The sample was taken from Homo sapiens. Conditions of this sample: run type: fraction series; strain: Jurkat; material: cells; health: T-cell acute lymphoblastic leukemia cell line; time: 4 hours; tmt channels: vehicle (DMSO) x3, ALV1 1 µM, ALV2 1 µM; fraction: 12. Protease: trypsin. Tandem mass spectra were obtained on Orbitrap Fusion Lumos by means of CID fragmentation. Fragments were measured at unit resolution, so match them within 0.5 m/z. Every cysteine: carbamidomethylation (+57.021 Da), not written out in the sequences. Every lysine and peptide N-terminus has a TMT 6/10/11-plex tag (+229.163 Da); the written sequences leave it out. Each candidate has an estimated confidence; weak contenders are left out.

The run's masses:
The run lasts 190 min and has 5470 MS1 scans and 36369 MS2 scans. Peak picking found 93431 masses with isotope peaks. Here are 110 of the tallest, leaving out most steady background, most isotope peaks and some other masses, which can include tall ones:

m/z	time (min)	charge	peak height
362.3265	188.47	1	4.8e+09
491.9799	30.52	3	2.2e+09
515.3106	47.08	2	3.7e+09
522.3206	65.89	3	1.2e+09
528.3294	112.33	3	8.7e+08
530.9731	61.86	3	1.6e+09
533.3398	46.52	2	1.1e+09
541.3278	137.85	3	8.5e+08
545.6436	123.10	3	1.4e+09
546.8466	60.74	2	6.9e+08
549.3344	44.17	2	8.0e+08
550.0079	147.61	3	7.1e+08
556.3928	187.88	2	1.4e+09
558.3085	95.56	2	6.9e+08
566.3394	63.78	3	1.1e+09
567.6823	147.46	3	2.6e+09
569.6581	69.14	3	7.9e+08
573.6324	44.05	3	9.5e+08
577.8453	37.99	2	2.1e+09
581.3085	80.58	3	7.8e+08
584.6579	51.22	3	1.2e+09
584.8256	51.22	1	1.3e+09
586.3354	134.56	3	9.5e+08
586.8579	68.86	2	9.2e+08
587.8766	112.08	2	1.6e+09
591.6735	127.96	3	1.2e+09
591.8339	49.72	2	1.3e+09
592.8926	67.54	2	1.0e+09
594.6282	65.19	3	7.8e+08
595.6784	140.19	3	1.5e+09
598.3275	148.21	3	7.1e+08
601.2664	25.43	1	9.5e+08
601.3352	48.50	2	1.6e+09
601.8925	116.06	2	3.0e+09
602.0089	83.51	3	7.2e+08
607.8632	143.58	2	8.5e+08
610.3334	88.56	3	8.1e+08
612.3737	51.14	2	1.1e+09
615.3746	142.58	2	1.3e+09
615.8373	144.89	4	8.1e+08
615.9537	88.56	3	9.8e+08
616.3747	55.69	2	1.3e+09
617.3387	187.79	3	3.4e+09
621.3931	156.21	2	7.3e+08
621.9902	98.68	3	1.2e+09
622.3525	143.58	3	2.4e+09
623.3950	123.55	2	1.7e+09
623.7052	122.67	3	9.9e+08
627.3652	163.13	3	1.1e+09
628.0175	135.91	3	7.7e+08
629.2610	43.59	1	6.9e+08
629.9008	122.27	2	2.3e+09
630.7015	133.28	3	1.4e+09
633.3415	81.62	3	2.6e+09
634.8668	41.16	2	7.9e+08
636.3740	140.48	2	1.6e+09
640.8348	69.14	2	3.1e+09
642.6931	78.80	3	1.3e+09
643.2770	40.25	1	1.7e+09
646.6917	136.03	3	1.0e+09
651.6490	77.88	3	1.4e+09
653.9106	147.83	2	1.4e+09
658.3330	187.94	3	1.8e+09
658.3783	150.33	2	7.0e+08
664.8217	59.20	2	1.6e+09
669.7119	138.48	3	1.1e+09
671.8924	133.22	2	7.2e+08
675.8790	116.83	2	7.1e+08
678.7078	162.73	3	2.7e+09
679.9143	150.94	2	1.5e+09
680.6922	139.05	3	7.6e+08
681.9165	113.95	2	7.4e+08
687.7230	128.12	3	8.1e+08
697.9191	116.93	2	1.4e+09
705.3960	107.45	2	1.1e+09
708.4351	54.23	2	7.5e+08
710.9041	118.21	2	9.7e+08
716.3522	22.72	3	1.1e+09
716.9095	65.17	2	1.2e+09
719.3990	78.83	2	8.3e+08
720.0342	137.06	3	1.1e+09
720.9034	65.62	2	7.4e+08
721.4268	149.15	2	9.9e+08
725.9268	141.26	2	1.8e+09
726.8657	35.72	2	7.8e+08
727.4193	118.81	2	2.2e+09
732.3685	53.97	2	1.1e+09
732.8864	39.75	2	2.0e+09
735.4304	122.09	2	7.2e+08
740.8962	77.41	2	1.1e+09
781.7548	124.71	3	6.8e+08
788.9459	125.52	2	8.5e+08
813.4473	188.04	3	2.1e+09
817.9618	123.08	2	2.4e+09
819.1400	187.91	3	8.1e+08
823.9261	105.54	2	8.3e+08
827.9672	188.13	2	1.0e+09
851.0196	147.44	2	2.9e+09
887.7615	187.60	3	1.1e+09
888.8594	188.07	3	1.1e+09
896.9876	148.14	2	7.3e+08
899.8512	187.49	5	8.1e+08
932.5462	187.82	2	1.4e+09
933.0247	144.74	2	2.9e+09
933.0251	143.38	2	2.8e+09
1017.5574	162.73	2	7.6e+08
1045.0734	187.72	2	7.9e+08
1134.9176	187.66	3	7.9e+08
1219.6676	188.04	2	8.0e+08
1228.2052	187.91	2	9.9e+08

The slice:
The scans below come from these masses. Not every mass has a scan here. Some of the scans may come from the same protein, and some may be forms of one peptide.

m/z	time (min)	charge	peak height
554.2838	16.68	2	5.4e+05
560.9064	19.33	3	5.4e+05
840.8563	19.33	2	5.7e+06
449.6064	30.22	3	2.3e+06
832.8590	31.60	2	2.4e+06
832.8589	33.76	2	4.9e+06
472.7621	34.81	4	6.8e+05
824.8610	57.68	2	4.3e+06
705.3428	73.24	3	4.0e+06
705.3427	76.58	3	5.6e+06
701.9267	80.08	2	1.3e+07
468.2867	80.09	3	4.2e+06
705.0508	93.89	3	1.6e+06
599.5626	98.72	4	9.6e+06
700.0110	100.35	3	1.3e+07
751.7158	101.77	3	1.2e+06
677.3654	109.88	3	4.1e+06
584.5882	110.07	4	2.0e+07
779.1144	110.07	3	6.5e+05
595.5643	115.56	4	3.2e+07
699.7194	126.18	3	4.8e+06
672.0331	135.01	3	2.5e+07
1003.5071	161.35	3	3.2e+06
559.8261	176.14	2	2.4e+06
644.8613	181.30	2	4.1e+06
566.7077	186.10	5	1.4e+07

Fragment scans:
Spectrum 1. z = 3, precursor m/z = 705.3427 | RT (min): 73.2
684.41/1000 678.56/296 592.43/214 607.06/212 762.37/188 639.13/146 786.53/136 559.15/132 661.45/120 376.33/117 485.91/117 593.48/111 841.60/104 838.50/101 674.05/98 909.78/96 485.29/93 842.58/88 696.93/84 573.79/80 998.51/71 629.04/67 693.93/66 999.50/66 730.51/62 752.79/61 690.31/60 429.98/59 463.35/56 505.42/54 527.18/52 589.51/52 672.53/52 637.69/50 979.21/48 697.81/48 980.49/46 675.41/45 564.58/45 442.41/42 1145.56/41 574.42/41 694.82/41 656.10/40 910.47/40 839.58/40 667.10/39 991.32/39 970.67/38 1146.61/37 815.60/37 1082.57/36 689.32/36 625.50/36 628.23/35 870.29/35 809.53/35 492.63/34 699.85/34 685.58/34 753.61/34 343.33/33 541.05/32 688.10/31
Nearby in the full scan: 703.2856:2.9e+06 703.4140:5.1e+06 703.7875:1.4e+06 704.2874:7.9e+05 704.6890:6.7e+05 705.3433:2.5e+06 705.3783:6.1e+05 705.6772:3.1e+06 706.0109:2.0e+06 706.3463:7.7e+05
Marked peaks: 376.33 is y1, 505.42 is y2, 592.43 is y3, 838.50 is y5, 998.51 is y6, 1145.56 is y7, 343.33 is b1, 442.41 is b2, 589.51 is b3, 841.60 is b5, 485.29 is b6++, 559.15 is b7++, 639.13 is b8++, 574.42 is y3-H2O, 980.49 is y6-H2O, 696.93 is y9-H2O++, 593.48 is y3 isotope, 839.58 is y5 isotope, 1146.61 is y7 isotope
Likeliest peptide: LVFDHQM[Oxidation]CMDSEK [98%]

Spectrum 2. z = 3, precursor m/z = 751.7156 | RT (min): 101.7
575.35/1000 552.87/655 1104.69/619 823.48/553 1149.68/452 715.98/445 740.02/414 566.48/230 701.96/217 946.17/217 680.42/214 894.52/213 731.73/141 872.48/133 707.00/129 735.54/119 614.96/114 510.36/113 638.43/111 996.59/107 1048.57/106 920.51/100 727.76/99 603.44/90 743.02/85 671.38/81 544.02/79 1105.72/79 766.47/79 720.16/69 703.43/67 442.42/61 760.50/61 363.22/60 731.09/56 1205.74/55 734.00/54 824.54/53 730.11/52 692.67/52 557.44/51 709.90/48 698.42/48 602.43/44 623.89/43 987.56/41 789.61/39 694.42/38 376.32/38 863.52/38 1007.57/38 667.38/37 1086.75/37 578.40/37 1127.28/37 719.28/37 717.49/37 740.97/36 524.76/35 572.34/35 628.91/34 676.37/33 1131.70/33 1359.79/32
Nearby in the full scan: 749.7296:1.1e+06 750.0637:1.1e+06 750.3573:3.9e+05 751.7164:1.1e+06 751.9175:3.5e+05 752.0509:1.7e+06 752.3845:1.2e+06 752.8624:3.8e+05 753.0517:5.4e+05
Marked peaks: 363.22 is y3, 510.36 is y4, 638.43 is y5, 766.47 is y6, 823.48 is y7, 894.52 is y8, 1007.57 is y9, 1104.69 is y10, 552.87 is y10++, 1205.74 is y11, 603.44 is y11++, 667.38 is y12++, 442.42 is b2, 602.43 is b3, 703.43 is b4, 760.50 is b5, 920.51 is b6, 1048.57 is b7, 1149.68 is b8, 575.35 is b8++, 623.89 is b9++, 1359.79 is b10, 680.42 is b10++, 715.98 is b11++, 872.48 is b14++, 946.17 is b15++, 996.59 is b16++, 1131.70 is b8-H2O, 614.96 is b9-H2O++, 671.38 is b10-H2O++, 707.00 is b11-H2O++, 735.54 is b12-H2O++, 863.52 is b14-H2O++, 987.56 is b16-H2O++, 824.54 is y7 isotope, 1105.72 is y10 isotope
Likeliest peptide: LVCTGCQTPLAGQQFTSR [99%]

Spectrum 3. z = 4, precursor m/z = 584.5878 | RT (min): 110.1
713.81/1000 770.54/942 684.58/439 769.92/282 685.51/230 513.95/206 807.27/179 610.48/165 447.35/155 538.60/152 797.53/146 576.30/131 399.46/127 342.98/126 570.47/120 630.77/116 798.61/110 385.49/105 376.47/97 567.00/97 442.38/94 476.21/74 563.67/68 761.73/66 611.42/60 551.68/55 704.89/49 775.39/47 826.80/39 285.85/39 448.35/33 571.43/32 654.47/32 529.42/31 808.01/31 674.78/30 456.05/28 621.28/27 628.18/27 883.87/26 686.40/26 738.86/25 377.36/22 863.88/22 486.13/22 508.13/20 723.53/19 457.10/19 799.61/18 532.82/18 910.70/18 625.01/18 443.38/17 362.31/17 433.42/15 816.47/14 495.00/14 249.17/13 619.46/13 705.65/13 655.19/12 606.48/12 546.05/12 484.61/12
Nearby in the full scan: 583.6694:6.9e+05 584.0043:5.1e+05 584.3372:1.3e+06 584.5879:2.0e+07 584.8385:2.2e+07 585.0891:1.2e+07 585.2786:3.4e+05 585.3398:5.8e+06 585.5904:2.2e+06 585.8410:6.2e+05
Marked peaks: 376.47 is y1, 447.35 is y2, 610.48 is y3, 713.81 is y10++, 769.92 is y11++, 513.95 is y11+++, 442.38 is b2, 570.47 is b3, 684.58 is b4, 342.98 is b4++, 797.53 is b5, 399.46 is b5++, 807.27 is b12++, 538.60 is b12+++, 576.30 is b13+++, 630.77 is b14+++, 377.36 is y1 isotope, 443.38 is b2 isotope, 448.35 is y2 isotope, 571.43 is b3 isotope, 611.42 is y3 isotope, 685.51 is b4 isotope
Likeliest peptide: IVQNILGNEHQHLYAK [99%]

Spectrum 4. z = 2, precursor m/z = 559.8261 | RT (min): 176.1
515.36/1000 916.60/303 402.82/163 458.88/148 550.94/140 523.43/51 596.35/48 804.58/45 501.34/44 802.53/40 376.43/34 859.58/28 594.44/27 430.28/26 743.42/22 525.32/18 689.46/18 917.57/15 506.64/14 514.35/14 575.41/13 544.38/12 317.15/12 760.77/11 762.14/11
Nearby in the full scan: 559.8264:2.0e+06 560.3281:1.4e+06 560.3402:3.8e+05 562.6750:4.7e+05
Marked peaks: 430.28 is y5, 575.41 is b3, 689.46 is b4, 802.53 is b5, 859.58 is b6, 916.60 is b7, 550.94 is p-H2O++, 917.57 is b7 isotope
Likeliest peptide: TLMNLGGLA [99%]

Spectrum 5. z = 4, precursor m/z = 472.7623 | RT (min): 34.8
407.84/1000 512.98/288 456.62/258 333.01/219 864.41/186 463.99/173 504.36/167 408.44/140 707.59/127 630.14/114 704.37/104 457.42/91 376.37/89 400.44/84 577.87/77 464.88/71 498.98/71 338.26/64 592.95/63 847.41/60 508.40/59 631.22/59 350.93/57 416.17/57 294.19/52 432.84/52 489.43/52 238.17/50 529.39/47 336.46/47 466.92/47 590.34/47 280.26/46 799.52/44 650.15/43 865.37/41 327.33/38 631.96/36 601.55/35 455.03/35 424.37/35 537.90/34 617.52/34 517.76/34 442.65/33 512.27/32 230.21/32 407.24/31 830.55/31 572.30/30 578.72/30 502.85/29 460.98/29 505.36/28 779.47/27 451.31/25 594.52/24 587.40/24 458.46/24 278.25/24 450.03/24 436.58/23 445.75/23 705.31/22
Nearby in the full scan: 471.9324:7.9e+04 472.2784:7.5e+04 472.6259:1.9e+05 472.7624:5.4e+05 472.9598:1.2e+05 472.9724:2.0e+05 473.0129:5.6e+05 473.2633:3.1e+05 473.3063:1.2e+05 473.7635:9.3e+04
Marked peaks: 338.26 is y2, 590.34 is y4, 704.37 is y5, 864.41 is y6, 587.40 is b1, 407.84 is b3++, 456.62 is b4++, 512.98 is b5++, 707.59 is b8++, 705.31 is y5 isotope, 865.37 is y6 isotope
Likeliest peptide: KINPICNDHYR [99%]

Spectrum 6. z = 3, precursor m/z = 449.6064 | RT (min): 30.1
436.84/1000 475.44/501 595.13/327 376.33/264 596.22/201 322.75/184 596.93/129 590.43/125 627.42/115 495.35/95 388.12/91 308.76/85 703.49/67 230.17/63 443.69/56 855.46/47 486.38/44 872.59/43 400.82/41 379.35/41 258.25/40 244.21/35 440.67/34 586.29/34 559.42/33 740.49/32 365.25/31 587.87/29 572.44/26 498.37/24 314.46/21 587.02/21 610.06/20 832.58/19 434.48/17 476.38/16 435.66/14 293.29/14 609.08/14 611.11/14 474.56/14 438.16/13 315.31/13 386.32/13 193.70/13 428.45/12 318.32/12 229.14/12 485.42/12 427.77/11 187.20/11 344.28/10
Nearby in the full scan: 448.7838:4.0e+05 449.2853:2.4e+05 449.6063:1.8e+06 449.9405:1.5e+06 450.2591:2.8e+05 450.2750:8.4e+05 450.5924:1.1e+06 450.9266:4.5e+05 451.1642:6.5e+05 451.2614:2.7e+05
Marked peaks: 376.33 is y1, 475.44 is y2, 590.43 is y3, 703.49 is y4, 832.58 is y5, 258.25 is b2++, 322.75 is b3++, 379.35 is b4++, 872.59 is b5, 436.84 is b5++, 486.38 is b6++, 572.44 is y3-H2O, 498.37 is b2-NH3, 627.42 is b3-NH3, 740.49 is b4-NH3, 855.46 is b5-NH3, 443.69 is p-H2O+++, 476.38 is y2 isotope
Likeliest peptide: REELDVK [99%]

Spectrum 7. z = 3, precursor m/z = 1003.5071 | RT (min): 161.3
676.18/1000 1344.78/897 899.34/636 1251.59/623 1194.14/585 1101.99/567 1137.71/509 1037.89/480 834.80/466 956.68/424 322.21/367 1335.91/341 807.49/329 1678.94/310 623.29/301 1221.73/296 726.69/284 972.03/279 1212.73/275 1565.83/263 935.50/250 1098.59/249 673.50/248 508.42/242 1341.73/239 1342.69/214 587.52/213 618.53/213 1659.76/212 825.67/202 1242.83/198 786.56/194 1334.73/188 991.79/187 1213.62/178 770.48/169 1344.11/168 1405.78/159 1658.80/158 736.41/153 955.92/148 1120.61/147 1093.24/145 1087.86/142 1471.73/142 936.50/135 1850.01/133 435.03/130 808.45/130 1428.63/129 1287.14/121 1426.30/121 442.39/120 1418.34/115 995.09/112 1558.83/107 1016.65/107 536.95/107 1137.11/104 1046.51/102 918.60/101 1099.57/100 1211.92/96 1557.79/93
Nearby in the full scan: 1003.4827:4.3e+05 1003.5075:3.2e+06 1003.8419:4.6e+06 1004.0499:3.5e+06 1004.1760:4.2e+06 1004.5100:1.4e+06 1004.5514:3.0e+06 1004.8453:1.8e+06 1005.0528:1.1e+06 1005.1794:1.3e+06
Marked peaks: 322.21 is y2, 508.42 is y4, 623.29 is y5, 736.41 is y6, 807.49 is y7, 935.50 is y8, 1098.59 is y9, 1212.73 is y10, 1341.73 is y11, 1557.79 is y13, 1658.80 is y14, 1211.92 is y21++, 587.52 is b1, 435.03 is b4++, 536.95 is b6++, 618.53 is b7++, 676.18 is b8++, 726.69 is b9++, 834.80 is b11++, 899.34 is b12++, 955.92 is b13++, 1037.89 is b14++, 1101.99 is b15++, 1137.11 is b16++, 1251.59 is b18++, 1287.14 is b19++, 1344.11 is b20++, 918.60 is y8-NH3, 825.67 is b11-H2O++, 808.45 is y7 isotope, 936.50 is y8 isotope, 1099.57 is y9 isotope, 1213.62 is y10 isotope, 1342.69 is y11 isotope, 1558.83 is y13 isotope
Likeliest peptide: KPALGFYDTSEENYQALDADFR [99%]

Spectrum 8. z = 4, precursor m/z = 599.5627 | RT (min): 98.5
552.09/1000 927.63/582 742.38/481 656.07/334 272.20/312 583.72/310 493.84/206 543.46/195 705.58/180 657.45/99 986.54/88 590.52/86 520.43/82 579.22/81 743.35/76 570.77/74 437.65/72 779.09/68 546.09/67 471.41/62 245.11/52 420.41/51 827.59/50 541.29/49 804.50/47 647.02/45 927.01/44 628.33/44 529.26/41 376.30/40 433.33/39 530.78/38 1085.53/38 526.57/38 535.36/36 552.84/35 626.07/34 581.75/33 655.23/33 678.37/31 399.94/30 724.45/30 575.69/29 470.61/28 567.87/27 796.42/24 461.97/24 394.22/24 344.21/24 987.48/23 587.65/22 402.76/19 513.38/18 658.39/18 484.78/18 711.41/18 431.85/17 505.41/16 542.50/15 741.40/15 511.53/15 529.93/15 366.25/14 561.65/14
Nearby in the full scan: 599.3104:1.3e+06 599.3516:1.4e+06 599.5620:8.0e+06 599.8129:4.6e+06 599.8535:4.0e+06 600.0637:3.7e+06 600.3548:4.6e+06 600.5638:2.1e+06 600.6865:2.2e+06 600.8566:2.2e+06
Marked peaks: 376.30 is y1, 433.33 is y2, 520.43 is y3, 657.45 is y4, 804.50 is y5, 535.36 is y7++, 570.77 is y8++, 656.07 is y10++, 705.58 is y11++, 779.09 is y12++, 827.59 is y13++, 552.09 is y13+++, 579.22 is b3, 742.38 is b4, 986.54 is b6, 493.84 is b6++, 1085.53 is b7, 543.46 is b7++, 628.33 is b9++, 796.42 is b12++, 590.52 is y9-H2O++, 724.45 is b4-H2O, 658.39 is y4 isotope, 743.35 is b4 isotope, 987.48 is b6 isotope
Likeliest peptide: FDSYPM[Oxidation]VLGAQHFHSGK [99%]

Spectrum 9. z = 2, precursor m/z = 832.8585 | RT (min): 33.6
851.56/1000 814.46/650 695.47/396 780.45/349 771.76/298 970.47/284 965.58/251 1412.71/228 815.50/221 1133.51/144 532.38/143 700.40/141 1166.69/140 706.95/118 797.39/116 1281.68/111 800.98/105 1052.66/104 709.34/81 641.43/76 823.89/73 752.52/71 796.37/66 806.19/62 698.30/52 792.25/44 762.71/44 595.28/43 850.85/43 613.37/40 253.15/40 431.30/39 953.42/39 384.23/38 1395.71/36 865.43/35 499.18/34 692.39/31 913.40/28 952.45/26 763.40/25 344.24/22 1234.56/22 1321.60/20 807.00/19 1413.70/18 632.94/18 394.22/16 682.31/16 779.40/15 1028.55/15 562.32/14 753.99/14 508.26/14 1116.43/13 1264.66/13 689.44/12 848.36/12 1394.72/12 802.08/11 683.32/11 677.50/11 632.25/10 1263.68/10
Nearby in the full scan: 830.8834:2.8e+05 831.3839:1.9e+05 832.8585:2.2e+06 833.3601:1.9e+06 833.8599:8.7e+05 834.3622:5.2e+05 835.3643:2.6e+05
Marked peaks: 253.15 is y2, 384.23 is y3, 499.18 is y4, 613.37 is y5, 700.40 is y6, 814.46 is y7, 913.40 is y8, 970.47 is y9, 1133.51 is y10, 1234.56 is y11, 344.24 is b1, 431.30 is b2, 532.38 is b3, 695.47 is b4, 752.52 is b5, 851.56 is b6, 965.58 is b7, 1052.66 is b8, 1166.69 is b9, 1281.68 is b10, 1412.71 is b11, 595.28 is y5-H2O, 682.31 is y6-H2O, 796.37 is y7-H2O, 797.39 is y7-NH3, 952.45 is y9-H2O, 953.42 is y9-NH3, 677.50 is b4-H2O, 1263.68 is b10-H2O, 1394.72 is b11-H2O, 1395.71 is b11-NH3, 823.89 is p-H2O++, 815.50 is y7 isotope, 1413.70 is b11 isotope
Likeliest peptide: NSTYGVNSNDMM[Oxidation]S [99%]

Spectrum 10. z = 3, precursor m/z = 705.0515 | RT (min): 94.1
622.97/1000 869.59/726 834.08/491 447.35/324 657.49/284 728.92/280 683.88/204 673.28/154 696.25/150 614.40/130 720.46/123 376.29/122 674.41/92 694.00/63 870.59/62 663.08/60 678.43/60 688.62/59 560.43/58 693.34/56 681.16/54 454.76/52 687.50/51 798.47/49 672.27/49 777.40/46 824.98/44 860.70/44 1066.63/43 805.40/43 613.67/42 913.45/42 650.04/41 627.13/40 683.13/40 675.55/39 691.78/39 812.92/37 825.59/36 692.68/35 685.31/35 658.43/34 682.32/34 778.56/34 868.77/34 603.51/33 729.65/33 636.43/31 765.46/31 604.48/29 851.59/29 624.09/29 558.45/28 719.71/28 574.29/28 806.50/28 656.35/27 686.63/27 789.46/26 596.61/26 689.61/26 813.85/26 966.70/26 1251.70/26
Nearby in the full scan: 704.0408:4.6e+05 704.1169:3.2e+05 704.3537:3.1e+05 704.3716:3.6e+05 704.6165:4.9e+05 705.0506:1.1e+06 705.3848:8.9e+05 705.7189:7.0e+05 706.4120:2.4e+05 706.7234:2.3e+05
Marked peaks: 376.29 is y1, 447.35 is y2, 560.43 is y3, 574.29 is y8++, 622.97 is y9++, 728.92 is y11++, 558.45 is b3, 657.49 is b4, 966.70 is b7, 777.40 is b12++, 834.08 is b13++, 869.59 is b14++ or b6, 658.43 is b4 isotope
Likeliest peptide: LSQVPDPPDNM[Oxidation]NLAK [99%]

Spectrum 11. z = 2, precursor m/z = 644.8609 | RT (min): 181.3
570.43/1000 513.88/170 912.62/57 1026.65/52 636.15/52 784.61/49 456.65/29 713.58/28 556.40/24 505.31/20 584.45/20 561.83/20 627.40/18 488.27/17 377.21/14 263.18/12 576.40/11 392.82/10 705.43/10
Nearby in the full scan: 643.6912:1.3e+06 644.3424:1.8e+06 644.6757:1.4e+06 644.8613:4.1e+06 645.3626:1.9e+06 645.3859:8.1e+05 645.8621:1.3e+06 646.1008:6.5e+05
Marked peaks: 263.18 is y2, 377.21 is y3, 505.31 is y4, 584.45 is b3, 713.58 is b4, 784.61 is b5, 912.62 is b6, 1026.65 is b7, 513.88 is b7++, 488.27 is y4-NH3, 556.40 is a3, 636.15 is p-H2O++
Likeliest peptide: ILQEAQNLM [99%]

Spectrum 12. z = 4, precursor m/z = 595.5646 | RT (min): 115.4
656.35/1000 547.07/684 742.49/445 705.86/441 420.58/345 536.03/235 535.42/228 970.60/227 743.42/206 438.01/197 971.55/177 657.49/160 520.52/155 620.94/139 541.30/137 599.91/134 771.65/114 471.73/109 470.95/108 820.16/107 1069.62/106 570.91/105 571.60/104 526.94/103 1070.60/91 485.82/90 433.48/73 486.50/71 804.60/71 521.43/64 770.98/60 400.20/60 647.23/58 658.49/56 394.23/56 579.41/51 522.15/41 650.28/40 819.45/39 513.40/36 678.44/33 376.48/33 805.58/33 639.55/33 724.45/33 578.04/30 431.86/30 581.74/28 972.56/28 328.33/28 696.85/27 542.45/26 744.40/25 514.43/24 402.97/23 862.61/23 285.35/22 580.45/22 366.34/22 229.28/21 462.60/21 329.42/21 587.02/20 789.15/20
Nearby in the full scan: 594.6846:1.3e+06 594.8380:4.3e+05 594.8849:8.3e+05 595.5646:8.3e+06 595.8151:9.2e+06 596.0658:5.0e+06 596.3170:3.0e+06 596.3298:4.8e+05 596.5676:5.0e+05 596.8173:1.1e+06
Relative to scan 8, the neutral mass is about 15.99 Da lighter. Shared peaks include scan 8's b4, y1, y2, y3, y4, y5, y8++ and y11++. Moved by the same mass, divided by the ion's charge: that scan's b6 to 970.60, b6++ to 485.82, y12++ to 770.98, y13++ to 819.45, y13+++ to 547.07.
Marked peaks: 376.48 is y1, 433.48 is y2, 520.52 is y3, 657.49 is y4, 804.60 is y5, 402.97 is y5++, 570.91 is y8++, 438.01 is y10+++, 705.86 is y11++, 470.95 is y11+++, 770.98 is y12++, 819.45 is y13++, 547.07 is y13+++, 579.41 is b3, 742.49 is b4, 420.58 is b5++, 970.60 is b6, 485.82 is b6++, 639.55 is y4-H2O, 724.45 is b4-H2O, 535.42 is y7++ or b7++, 1069.62 is b7 or y7, 521.43 is y3 isotope, 580.45 is b3 isotope, 658.49 is y4 isotope, 743.42 is b4 isotope, 805.58 is y5 isotope, 971.55 is b6 isotope
Likeliest peptide: FDSYPMVLGAQHFHSGK [99%]

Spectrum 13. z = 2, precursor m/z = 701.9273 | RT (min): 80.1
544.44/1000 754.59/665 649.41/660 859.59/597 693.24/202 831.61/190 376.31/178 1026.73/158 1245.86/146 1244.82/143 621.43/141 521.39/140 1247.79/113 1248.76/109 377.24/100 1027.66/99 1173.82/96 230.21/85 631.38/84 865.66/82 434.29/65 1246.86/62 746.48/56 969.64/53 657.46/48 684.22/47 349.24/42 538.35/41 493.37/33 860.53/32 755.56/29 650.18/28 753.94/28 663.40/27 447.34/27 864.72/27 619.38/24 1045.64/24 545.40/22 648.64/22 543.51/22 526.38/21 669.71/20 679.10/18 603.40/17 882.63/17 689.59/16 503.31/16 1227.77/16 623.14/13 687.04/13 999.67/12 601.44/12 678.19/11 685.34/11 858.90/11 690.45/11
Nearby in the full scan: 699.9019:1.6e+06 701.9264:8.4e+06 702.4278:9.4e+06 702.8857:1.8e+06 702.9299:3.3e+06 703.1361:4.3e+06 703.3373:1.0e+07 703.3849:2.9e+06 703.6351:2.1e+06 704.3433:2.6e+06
Marked peaks: 376.31 is y1, 447.34 is y2, 544.44 is y3, 657.46 is y4, 754.59 is y5, 969.64 is y7, 1026.73 is y8, 434.29 is b2, 521.39 is b3, 649.41 is b4, 746.48 is b5, 859.59 is b6, 1027.66 is b8, 526.38 is y3-H2O, 865.66 is y6-NH3, 503.31 is b3-H2O, 631.38 is b4-H2O, 349.24 is a1, 493.37 is a3, 621.43 is a4, 831.61 is a6, 693.24 is p-H2O++, 545.40 is y3 isotope, 755.56 is y5 isotope, 860.53 is b6 isotope
Likeliest peptide: FGSQPIPAK [99%]

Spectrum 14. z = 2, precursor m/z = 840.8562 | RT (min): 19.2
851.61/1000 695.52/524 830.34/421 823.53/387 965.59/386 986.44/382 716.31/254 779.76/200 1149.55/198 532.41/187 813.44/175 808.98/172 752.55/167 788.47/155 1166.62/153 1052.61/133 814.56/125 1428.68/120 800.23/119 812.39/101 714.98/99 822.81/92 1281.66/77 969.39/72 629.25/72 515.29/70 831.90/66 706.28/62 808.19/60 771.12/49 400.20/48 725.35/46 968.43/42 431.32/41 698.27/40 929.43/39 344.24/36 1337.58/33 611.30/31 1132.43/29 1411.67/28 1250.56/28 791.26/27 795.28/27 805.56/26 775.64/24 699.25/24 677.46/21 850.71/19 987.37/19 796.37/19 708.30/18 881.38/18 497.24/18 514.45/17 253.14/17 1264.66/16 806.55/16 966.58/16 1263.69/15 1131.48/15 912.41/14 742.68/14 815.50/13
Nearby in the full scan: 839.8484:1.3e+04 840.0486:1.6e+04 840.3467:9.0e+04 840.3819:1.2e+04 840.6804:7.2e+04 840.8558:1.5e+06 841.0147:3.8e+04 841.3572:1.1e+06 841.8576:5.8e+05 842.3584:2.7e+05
Compared with scan 9, this peptide measures about 16.00 Da heavier. The peaks in common include that scan's b4, b5, b6, b7, b8, b9, b10 and y2. Shifted by that mass: scan 9's b11 to 1428.68, y3 to 400.20, y5 to 629.25, y6 to 716.31, y7 to 830.34.
Marked peaks: 253.14 is y2, 400.20 is y3, 629.25 is y5, 716.31 is y6, 830.34 is y7, 929.43 is y8, 986.44 is y9, 1149.55 is y10, 1250.56 is y11, 1337.58 is y12, 344.24 is b1, 431.32 is b2, 532.41 is b3, 695.52 is b4, 752.55 is b5, 851.61 is b6, 965.59 is b7, 1052.61 is b8, 1166.62 is b9, 1281.66 is b10, 1428.68 is b11, 497.24 is y4-H2O, 611.30 is y5-H2O, 698.27 is y6-H2O, 812.39 is y7-H2O, 968.43 is y9-H2O, 969.39 is y9-NH3, 1131.48 is y10-H2O, 1132.43 is y10-NH3, 677.46 is b4-H2O, 1263.69 is b10-H2O, 1264.66 is b10-NH3, 1411.67 is b11-NH3, 823.53 is a6, 831.90 is p-H2O++, 966.58 is b7 isotope, 987.37 is y9 isotope
Likeliest peptide: NSTYGVNSNDM[Oxidation]M[Oxidation]S [99%]

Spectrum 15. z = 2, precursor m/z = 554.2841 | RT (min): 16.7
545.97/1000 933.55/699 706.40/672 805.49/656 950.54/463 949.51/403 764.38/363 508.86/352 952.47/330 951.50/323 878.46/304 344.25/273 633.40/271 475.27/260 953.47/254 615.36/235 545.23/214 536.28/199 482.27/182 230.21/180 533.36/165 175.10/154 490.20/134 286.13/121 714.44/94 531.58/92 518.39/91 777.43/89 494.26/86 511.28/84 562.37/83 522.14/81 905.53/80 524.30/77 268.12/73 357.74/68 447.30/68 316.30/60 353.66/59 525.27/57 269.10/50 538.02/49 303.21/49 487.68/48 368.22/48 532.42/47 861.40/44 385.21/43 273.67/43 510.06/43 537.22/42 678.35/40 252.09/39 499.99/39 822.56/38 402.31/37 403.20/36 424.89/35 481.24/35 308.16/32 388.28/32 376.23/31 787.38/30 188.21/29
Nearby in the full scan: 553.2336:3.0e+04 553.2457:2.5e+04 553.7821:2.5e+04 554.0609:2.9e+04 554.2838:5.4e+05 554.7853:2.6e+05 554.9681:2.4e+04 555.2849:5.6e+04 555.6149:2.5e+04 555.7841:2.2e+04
Marked peaks: 175.10 is y1, 303.21 is y2, 402.31 is y3, 562.37 is y4, 633.40 is y5, 764.38 is y6, 344.25 is b1, 475.27 is b2, 706.40 is b4, 805.49 is b5, 933.55 is b6, 286.13 is y2-NH3, 385.21 is y3-NH3, 615.36 is y5-H2O, 787.38 is b5-H2O, 316.30 is a1, 447.30 is a2, 518.39 is a3, 678.35 is a4, 777.43 is a5, 905.53 is a6
Likeliest peptide: NMACVQR [99%]

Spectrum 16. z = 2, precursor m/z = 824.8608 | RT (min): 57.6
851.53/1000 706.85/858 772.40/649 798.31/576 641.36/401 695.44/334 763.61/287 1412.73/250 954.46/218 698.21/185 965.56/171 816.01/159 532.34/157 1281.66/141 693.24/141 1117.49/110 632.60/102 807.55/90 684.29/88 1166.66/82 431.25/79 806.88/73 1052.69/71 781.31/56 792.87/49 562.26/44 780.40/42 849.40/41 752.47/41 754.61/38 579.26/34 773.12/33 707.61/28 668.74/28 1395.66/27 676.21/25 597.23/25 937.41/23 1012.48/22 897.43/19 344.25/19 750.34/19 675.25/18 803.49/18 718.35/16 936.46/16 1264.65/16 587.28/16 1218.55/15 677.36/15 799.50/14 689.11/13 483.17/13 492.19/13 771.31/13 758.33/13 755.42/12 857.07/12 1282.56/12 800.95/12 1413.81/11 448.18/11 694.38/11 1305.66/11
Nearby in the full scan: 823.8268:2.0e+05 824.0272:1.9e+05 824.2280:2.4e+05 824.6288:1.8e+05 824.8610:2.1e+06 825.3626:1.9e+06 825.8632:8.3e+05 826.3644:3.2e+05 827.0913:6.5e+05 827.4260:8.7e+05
Against scan 9, this peptide measures about 16.00 Da lighter. Recurring here: that scan's b4, b5, b6, b7, b8, b9, b10 and b11. Shifted by that mass: that scan's y5 to 597.23, y6 to 684.29, y7 to 798.31, y9 to 954.46, y10 to 1117.49.
Marked peaks: 597.23 is y5, 684.29 is y6, 798.31 is y7, 954.46 is y9, 1117.49 is y10, 431.25 is b2, 532.34 is b3, 695.44 is b4, 752.47 is b5, 851.53 is b6, 965.56 is b7, 1052.69 is b8, 1166.66 is b9, 1281.66 is b10, 1412.73 is b11, 579.26 is y5-H2O, 780.40 is y7-H2O, 781.31 is y7-NH3, 937.41 is y9-NH3, 1395.66 is b11-NH3, 816.01 is p-H2O++, 799.50 is y7 isotope, 1282.56 is b10 isotope, 1413.81 is b11 isotope
Likeliest peptide: NSTYGVNSNDMMS [99%]

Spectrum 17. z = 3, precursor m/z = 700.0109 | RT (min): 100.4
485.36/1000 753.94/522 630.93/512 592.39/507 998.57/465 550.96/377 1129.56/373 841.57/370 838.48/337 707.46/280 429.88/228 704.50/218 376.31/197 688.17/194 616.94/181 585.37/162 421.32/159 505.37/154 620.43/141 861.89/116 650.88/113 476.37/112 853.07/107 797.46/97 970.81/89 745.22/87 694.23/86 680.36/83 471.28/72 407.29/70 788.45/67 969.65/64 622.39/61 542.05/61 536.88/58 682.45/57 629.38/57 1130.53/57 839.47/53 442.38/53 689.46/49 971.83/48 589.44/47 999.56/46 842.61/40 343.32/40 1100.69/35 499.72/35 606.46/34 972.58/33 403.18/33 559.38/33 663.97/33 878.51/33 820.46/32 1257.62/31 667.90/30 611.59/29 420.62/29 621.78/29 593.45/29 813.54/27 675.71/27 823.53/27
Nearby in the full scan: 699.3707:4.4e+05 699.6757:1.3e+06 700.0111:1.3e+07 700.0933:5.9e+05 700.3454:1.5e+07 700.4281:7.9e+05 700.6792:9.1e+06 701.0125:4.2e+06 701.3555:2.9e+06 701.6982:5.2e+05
Compared with scan 1, the neutral mass is about 16.00 Da lighter. Shared peaks include scan 1's b3, b5, b6++, y1, y2, y3, y5 and y6. Shifted by that mass, divided by the ion's charge: that scan's b7++ to 550.96, b8++ to 630.93, y7 to 1129.56.
Marked peaks: 376.31 is y1, 505.37 is y2, 592.39 is y3, 707.46 is y4, 838.48 is y5, 998.57 is y6, 499.72 is y6++, 1129.56 is y7, 1257.62 is y8, 629.38 is y8++, 878.51 is y12++, 343.32 is b1, 442.38 is b2, 589.44 is b3, 704.50 is b4, 841.57 is b5, 421.32 is b5++, 969.65 is b6, 485.36 is b6++, 1100.69 is b7, 550.96 is b7++, 630.93 is b8++, 753.94 is b10++, 797.46 is b11++, 861.89 is b12++, 620.43 is y8-H2O++, 823.53 is b5-H2O, 476.37 is b6-H2O++, 788.45 is b11-H2O++, 853.07 is b12-H2O++, 813.54 is a5, 745.22 is b10-H2O++ or b10-NH3++, 694.23 is p-H2O+++, 593.45 is y3 isotope, 839.47 is y5 isotope, 842.61 is b5 isotope, 999.56 is y6 isotope, 1130.53 is y7 isotope
Likeliest peptide: LVFDHQMCMDSEK [99%]

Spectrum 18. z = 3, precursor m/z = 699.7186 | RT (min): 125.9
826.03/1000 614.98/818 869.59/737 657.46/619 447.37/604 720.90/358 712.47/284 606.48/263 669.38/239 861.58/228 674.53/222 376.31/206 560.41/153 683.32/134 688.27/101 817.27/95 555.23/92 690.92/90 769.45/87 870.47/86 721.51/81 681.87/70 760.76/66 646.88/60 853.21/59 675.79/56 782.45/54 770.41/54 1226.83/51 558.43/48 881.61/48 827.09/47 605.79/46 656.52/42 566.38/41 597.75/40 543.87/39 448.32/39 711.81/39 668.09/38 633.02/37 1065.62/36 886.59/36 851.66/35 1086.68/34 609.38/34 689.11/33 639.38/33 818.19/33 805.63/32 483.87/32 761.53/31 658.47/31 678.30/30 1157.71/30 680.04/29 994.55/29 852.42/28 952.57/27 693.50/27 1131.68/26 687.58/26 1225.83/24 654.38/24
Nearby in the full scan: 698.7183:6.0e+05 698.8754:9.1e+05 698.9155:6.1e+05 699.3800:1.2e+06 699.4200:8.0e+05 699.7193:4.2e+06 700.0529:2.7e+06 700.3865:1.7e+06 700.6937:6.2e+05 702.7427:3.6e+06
Against scan 10, this peptide measures about 16.00 Da lighter. The peaks in common include that scan's b3, b4, y1, y2 and y3. Shifted by that mass, divided by the ion's charge: scan 10's b12++ to 769.45, b13++ to 826.03, y8++ to 566.38, y9++ to 614.98, y11++ to 720.90.
Marked peaks: 376.31 is y1, 447.37 is y2, 560.41 is y3, 674.53 is y4, 805.63 is y5, 1131.68 is y8, 566.38 is y8++, 614.98 is y9++, 720.90 is y11++, 558.43 is b3, 657.46 is b4, 869.59 is b6, 483.87 is b7++, 646.88 is b10++, 769.45 is b12++, 826.03 is b13++, 861.58 is b14++, 656.52 is y4-H2O, 448.32 is y2 isotope, 658.47 is b4 isotope, 870.47 is b6 isotope
Likeliest peptide: LSQVPDPPDNMNLAK [99%]

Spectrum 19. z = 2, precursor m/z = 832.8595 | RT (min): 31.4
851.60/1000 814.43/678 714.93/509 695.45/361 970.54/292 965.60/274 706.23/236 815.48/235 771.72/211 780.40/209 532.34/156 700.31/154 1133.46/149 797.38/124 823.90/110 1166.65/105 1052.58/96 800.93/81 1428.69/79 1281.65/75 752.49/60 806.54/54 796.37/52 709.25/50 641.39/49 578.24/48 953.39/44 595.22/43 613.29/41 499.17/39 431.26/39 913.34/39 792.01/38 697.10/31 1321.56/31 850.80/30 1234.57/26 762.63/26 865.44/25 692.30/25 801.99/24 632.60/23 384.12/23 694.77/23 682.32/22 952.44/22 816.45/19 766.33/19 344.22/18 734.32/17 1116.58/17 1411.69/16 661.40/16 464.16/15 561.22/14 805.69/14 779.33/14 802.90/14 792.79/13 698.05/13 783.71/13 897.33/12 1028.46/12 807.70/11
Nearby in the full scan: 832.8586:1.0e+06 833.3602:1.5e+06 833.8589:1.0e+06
Same precursor as scan 9, but 2 min earlier. A modification may sit on another residue here, which would move the fragments between the two sites. The peaks in common include scan 9's y4, y5, y6, y7, y8, y9, y10 and y11.
Marked peaks: 384.12 is y3, 499.17 is y4, 613.29 is y5, 700.31 is y6, 814.43 is y7, 913.34 is y8, 970.54 is y9, 1133.46 is y10, 1234.57 is y11, 1321.56 is y12, 431.26 is b2, 532.34 is b3, 695.45 is b4, 752.49 is b5, 851.60 is b6, 965.60 is b7, 1052.58 is b8, 1166.65 is b9, 1281.65 is b10, 1428.69 is b11, 595.22 is y5-H2O, 682.32 is y6-H2O, 796.37 is y7-H2O, 797.38 is y7-NH3, 952.44 is y9-H2O, 953.39 is y9-NH3, 1411.69 is b11-NH3, 823.90 is p-H2O++, 815.48 is y7 isotope
Likeliest peptide: NSTYGVNSNDM[Oxidation]MS [99%]

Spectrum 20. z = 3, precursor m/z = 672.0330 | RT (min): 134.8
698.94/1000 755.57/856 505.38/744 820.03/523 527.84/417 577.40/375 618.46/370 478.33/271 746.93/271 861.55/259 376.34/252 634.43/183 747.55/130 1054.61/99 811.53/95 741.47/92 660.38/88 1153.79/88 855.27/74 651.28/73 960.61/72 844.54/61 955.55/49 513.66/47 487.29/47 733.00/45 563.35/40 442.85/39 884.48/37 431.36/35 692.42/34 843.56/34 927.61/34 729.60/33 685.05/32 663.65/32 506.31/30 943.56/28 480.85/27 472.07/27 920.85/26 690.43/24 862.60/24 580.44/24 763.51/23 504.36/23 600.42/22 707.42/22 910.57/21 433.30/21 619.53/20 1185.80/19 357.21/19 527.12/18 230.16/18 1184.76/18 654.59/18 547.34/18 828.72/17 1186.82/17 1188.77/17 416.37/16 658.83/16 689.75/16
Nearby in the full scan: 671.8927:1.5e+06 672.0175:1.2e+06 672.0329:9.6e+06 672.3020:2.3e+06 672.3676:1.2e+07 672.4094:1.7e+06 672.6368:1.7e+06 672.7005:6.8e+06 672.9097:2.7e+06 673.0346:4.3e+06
Marked peaks: 376.34 is y1, 505.38 is y2, 618.46 is y3, 747.55 is y4, 861.55 is y5, 431.36 is y5++, 960.61 is y6, 480.85 is y6++, 884.48 is b5, 442.85 is b5++, 955.55 is b6, 1054.61 is b7, 527.84 is b7++, 1153.79 is b8, 577.40 is b8++, 634.43 is b9++, 698.94 is b10++, 755.57 is b11++, 820.03 is b12++, 487.29 is y2-H2O, 600.42 is y3-H2O, 843.56 is y5-H2O, 844.54 is y5-NH3, 943.56 is y6-NH3, 478.33 is b6++ or b2-H2O, 506.31 is y2 isotope, 619.53 is y3 isotope, 862.60 is y5 isotope
Likeliest peptide: HEMAWAVVNEIEK [99%]

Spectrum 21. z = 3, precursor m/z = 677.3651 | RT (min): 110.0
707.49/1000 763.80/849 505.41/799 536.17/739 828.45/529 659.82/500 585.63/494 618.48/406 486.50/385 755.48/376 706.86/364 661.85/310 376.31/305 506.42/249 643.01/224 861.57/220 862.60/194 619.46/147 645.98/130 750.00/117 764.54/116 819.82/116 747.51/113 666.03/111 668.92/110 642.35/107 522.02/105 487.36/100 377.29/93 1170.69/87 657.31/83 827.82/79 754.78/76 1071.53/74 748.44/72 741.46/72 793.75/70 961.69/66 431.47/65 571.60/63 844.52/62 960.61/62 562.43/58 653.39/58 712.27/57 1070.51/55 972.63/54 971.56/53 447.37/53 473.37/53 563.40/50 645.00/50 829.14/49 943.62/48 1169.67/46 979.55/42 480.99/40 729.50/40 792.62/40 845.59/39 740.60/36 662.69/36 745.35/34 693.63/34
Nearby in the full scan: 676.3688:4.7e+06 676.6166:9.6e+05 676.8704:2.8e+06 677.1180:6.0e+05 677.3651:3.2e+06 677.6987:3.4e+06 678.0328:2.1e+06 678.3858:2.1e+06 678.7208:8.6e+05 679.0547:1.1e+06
Relative to scan 20, this peptide measures about 16.00 Da heavier. The peaks in common include that scan's y1, y2, y3, y4, y5, y6 and y6++. Moved by the same mass, divided by the ion's charge: scan 20's b6 to 971.56, b7 to 1070.51, b7++ to 536.17, b8 to 1169.67, b8++ to 585.63.
Marked peaks: 376.31 is y1, 505.41 is y2, 618.48 is y3, 747.51 is y4, 861.57 is y5, 960.61 is y6, 480.99 is y6++, 971.56 is b6, 486.50 is b6++, 1070.51 is b7, 536.17 is b7++, 1169.67 is b8, 585.63 is b8++, 642.35 is b9++, 706.86 is b10++, 763.80 is b11++, 729.50 is y4-H2O, 844.52 is y5-NH3, 377.29 is y1 isotope, 506.42 is y2 isotope, 619.46 is y3 isotope, 845.59 is y5-NH3 isotope
Likeliest peptide: HEM[Oxidation]AWAVVNEIEK [99%]

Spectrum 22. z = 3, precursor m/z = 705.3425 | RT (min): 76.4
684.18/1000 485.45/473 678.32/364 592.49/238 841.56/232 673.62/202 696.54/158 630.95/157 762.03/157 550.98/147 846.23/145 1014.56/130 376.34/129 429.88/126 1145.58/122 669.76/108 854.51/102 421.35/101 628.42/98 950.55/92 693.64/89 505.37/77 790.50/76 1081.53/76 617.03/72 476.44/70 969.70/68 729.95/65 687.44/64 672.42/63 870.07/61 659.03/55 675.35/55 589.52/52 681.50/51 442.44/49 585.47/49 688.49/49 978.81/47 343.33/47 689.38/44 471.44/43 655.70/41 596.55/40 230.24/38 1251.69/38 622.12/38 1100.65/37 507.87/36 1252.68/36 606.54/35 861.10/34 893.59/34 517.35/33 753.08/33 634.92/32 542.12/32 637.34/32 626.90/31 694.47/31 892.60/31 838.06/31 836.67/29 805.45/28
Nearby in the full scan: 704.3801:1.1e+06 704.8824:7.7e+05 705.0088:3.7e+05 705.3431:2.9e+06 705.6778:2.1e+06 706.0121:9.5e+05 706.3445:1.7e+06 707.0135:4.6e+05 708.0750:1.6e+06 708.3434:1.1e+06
Same precursor as scan 1, but 3 min later. A modification may sit on another residue here, which would move the fragments between the two sites. Recurring here: scan 1's b2, b3, b5, b6++, y1, y2, y3 and y7.
Marked peaks: 376.34 is y1, 505.37 is y2, 592.49 is y3, 854.51 is y5, 1014.56 is y6, 507.87 is y6++, 1145.58 is y7, 637.34 is y8++, 343.33 is b1, 442.44 is b2, 589.52 is b3, 841.56 is b5, 421.35 is b5++, 969.70 is b6, 485.45 is b6++, 1100.65 is b7, 550.98 is b7++, 630.95 is b8++, 762.03 is b10++, 805.45 is b11++, 870.07 is b12++, 628.42 is y8-H2O++
Likeliest peptide: LVFDHQMCM[Oxidation]DSEK [99%]

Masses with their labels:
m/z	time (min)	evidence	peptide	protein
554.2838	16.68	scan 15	NMACVQR	TAGLN2
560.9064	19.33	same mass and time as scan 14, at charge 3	NSTYGVNSNDM[Oxidation]M[Oxidation]S	XPO7
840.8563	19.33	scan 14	NSTYGVNSNDM[Oxidation]M[Oxidation]S	XPO7
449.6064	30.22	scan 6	REELDVK	SMC6
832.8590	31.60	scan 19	NSTYGVNSNDM[Oxidation]MS	XPO7
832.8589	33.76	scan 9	NSTYGVNSNDMM[Oxidation]S	XPO7
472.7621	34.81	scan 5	KINPICNDHYR	PBK
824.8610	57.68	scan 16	NSTYGVNSNDMMS	XPO7
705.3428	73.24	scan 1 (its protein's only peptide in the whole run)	LVFDHQM[Oxidation]CMDSEK	MKLN1 (rests on one peptide)
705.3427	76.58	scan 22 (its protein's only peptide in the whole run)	LVFDHQMCM[Oxidation]DSEK	MKLN1 (rests on one peptide)
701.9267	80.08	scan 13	FGSQPIPAK	NEK1
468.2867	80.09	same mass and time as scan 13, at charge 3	FGSQPIPAK	NEK1
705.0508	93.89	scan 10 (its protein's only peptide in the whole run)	LSQVPDPPDNM[Oxidation]NLAK	SPICE1 (rests on one peptide)
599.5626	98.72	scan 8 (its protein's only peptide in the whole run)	FDSYPM[Oxidation]VLGAQHFHSGK	TRIM21 (rests on one peptide)
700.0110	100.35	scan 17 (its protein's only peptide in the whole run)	LVFDHQMCMDSEK	MKLN1 (rests on one peptide)
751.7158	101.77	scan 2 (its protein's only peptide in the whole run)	LVCTGCQTPLAGQQFTSR	FHL3 (rests on one peptide)
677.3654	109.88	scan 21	HEM[Oxidation]AWAVVNEIEK	SMC6
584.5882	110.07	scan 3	IVQNILGNEHQHLYAK	NEK1
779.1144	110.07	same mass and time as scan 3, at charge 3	IVQNILGNEHQHLYAK	NEK1
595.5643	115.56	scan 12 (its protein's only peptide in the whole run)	FDSYPMVLGAQHFHSGK	TRIM21 (rests on one peptide)
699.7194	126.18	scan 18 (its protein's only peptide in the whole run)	LSQVPDPPDNMNLAK	SPICE1 (rests on one peptide)
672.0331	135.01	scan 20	HEMAWAVVNEIEK	SMC6
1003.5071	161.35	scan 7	KPALGFYDTSEENYQALDADFR	CDC5L
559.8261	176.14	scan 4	TLMNLGGLA	TAGLN2
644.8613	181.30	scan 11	ILQEAQNLM	CDC5L
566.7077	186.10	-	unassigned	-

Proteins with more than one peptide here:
- Scans 3 and 13: 2 peptides of Serine/threonine-protein kinase Nek1 (NEK1, Q96PY6). These scans cover residues 283-291 and 1226-1241 of its 1258 residues.
- Scans 4 and 15: 2 peptides of Transgelin-2 (TAGLN2, P37802). These scans cover residues 121-136 of its 199 residues.
- Scans 6, 20 and 21: 2 peptides of Structural maintenance of chromosomes protein 6 (SMC6, Q96SB8). These scans cover residues 276-288 and 450-456 of its 1091 residues.
- Scans 7 and 11: 2 peptides of Cell division cycle 5-like protein (CDC5L, Q99459). These scans cover residues 219-240 and 362-370 of its 802 residues.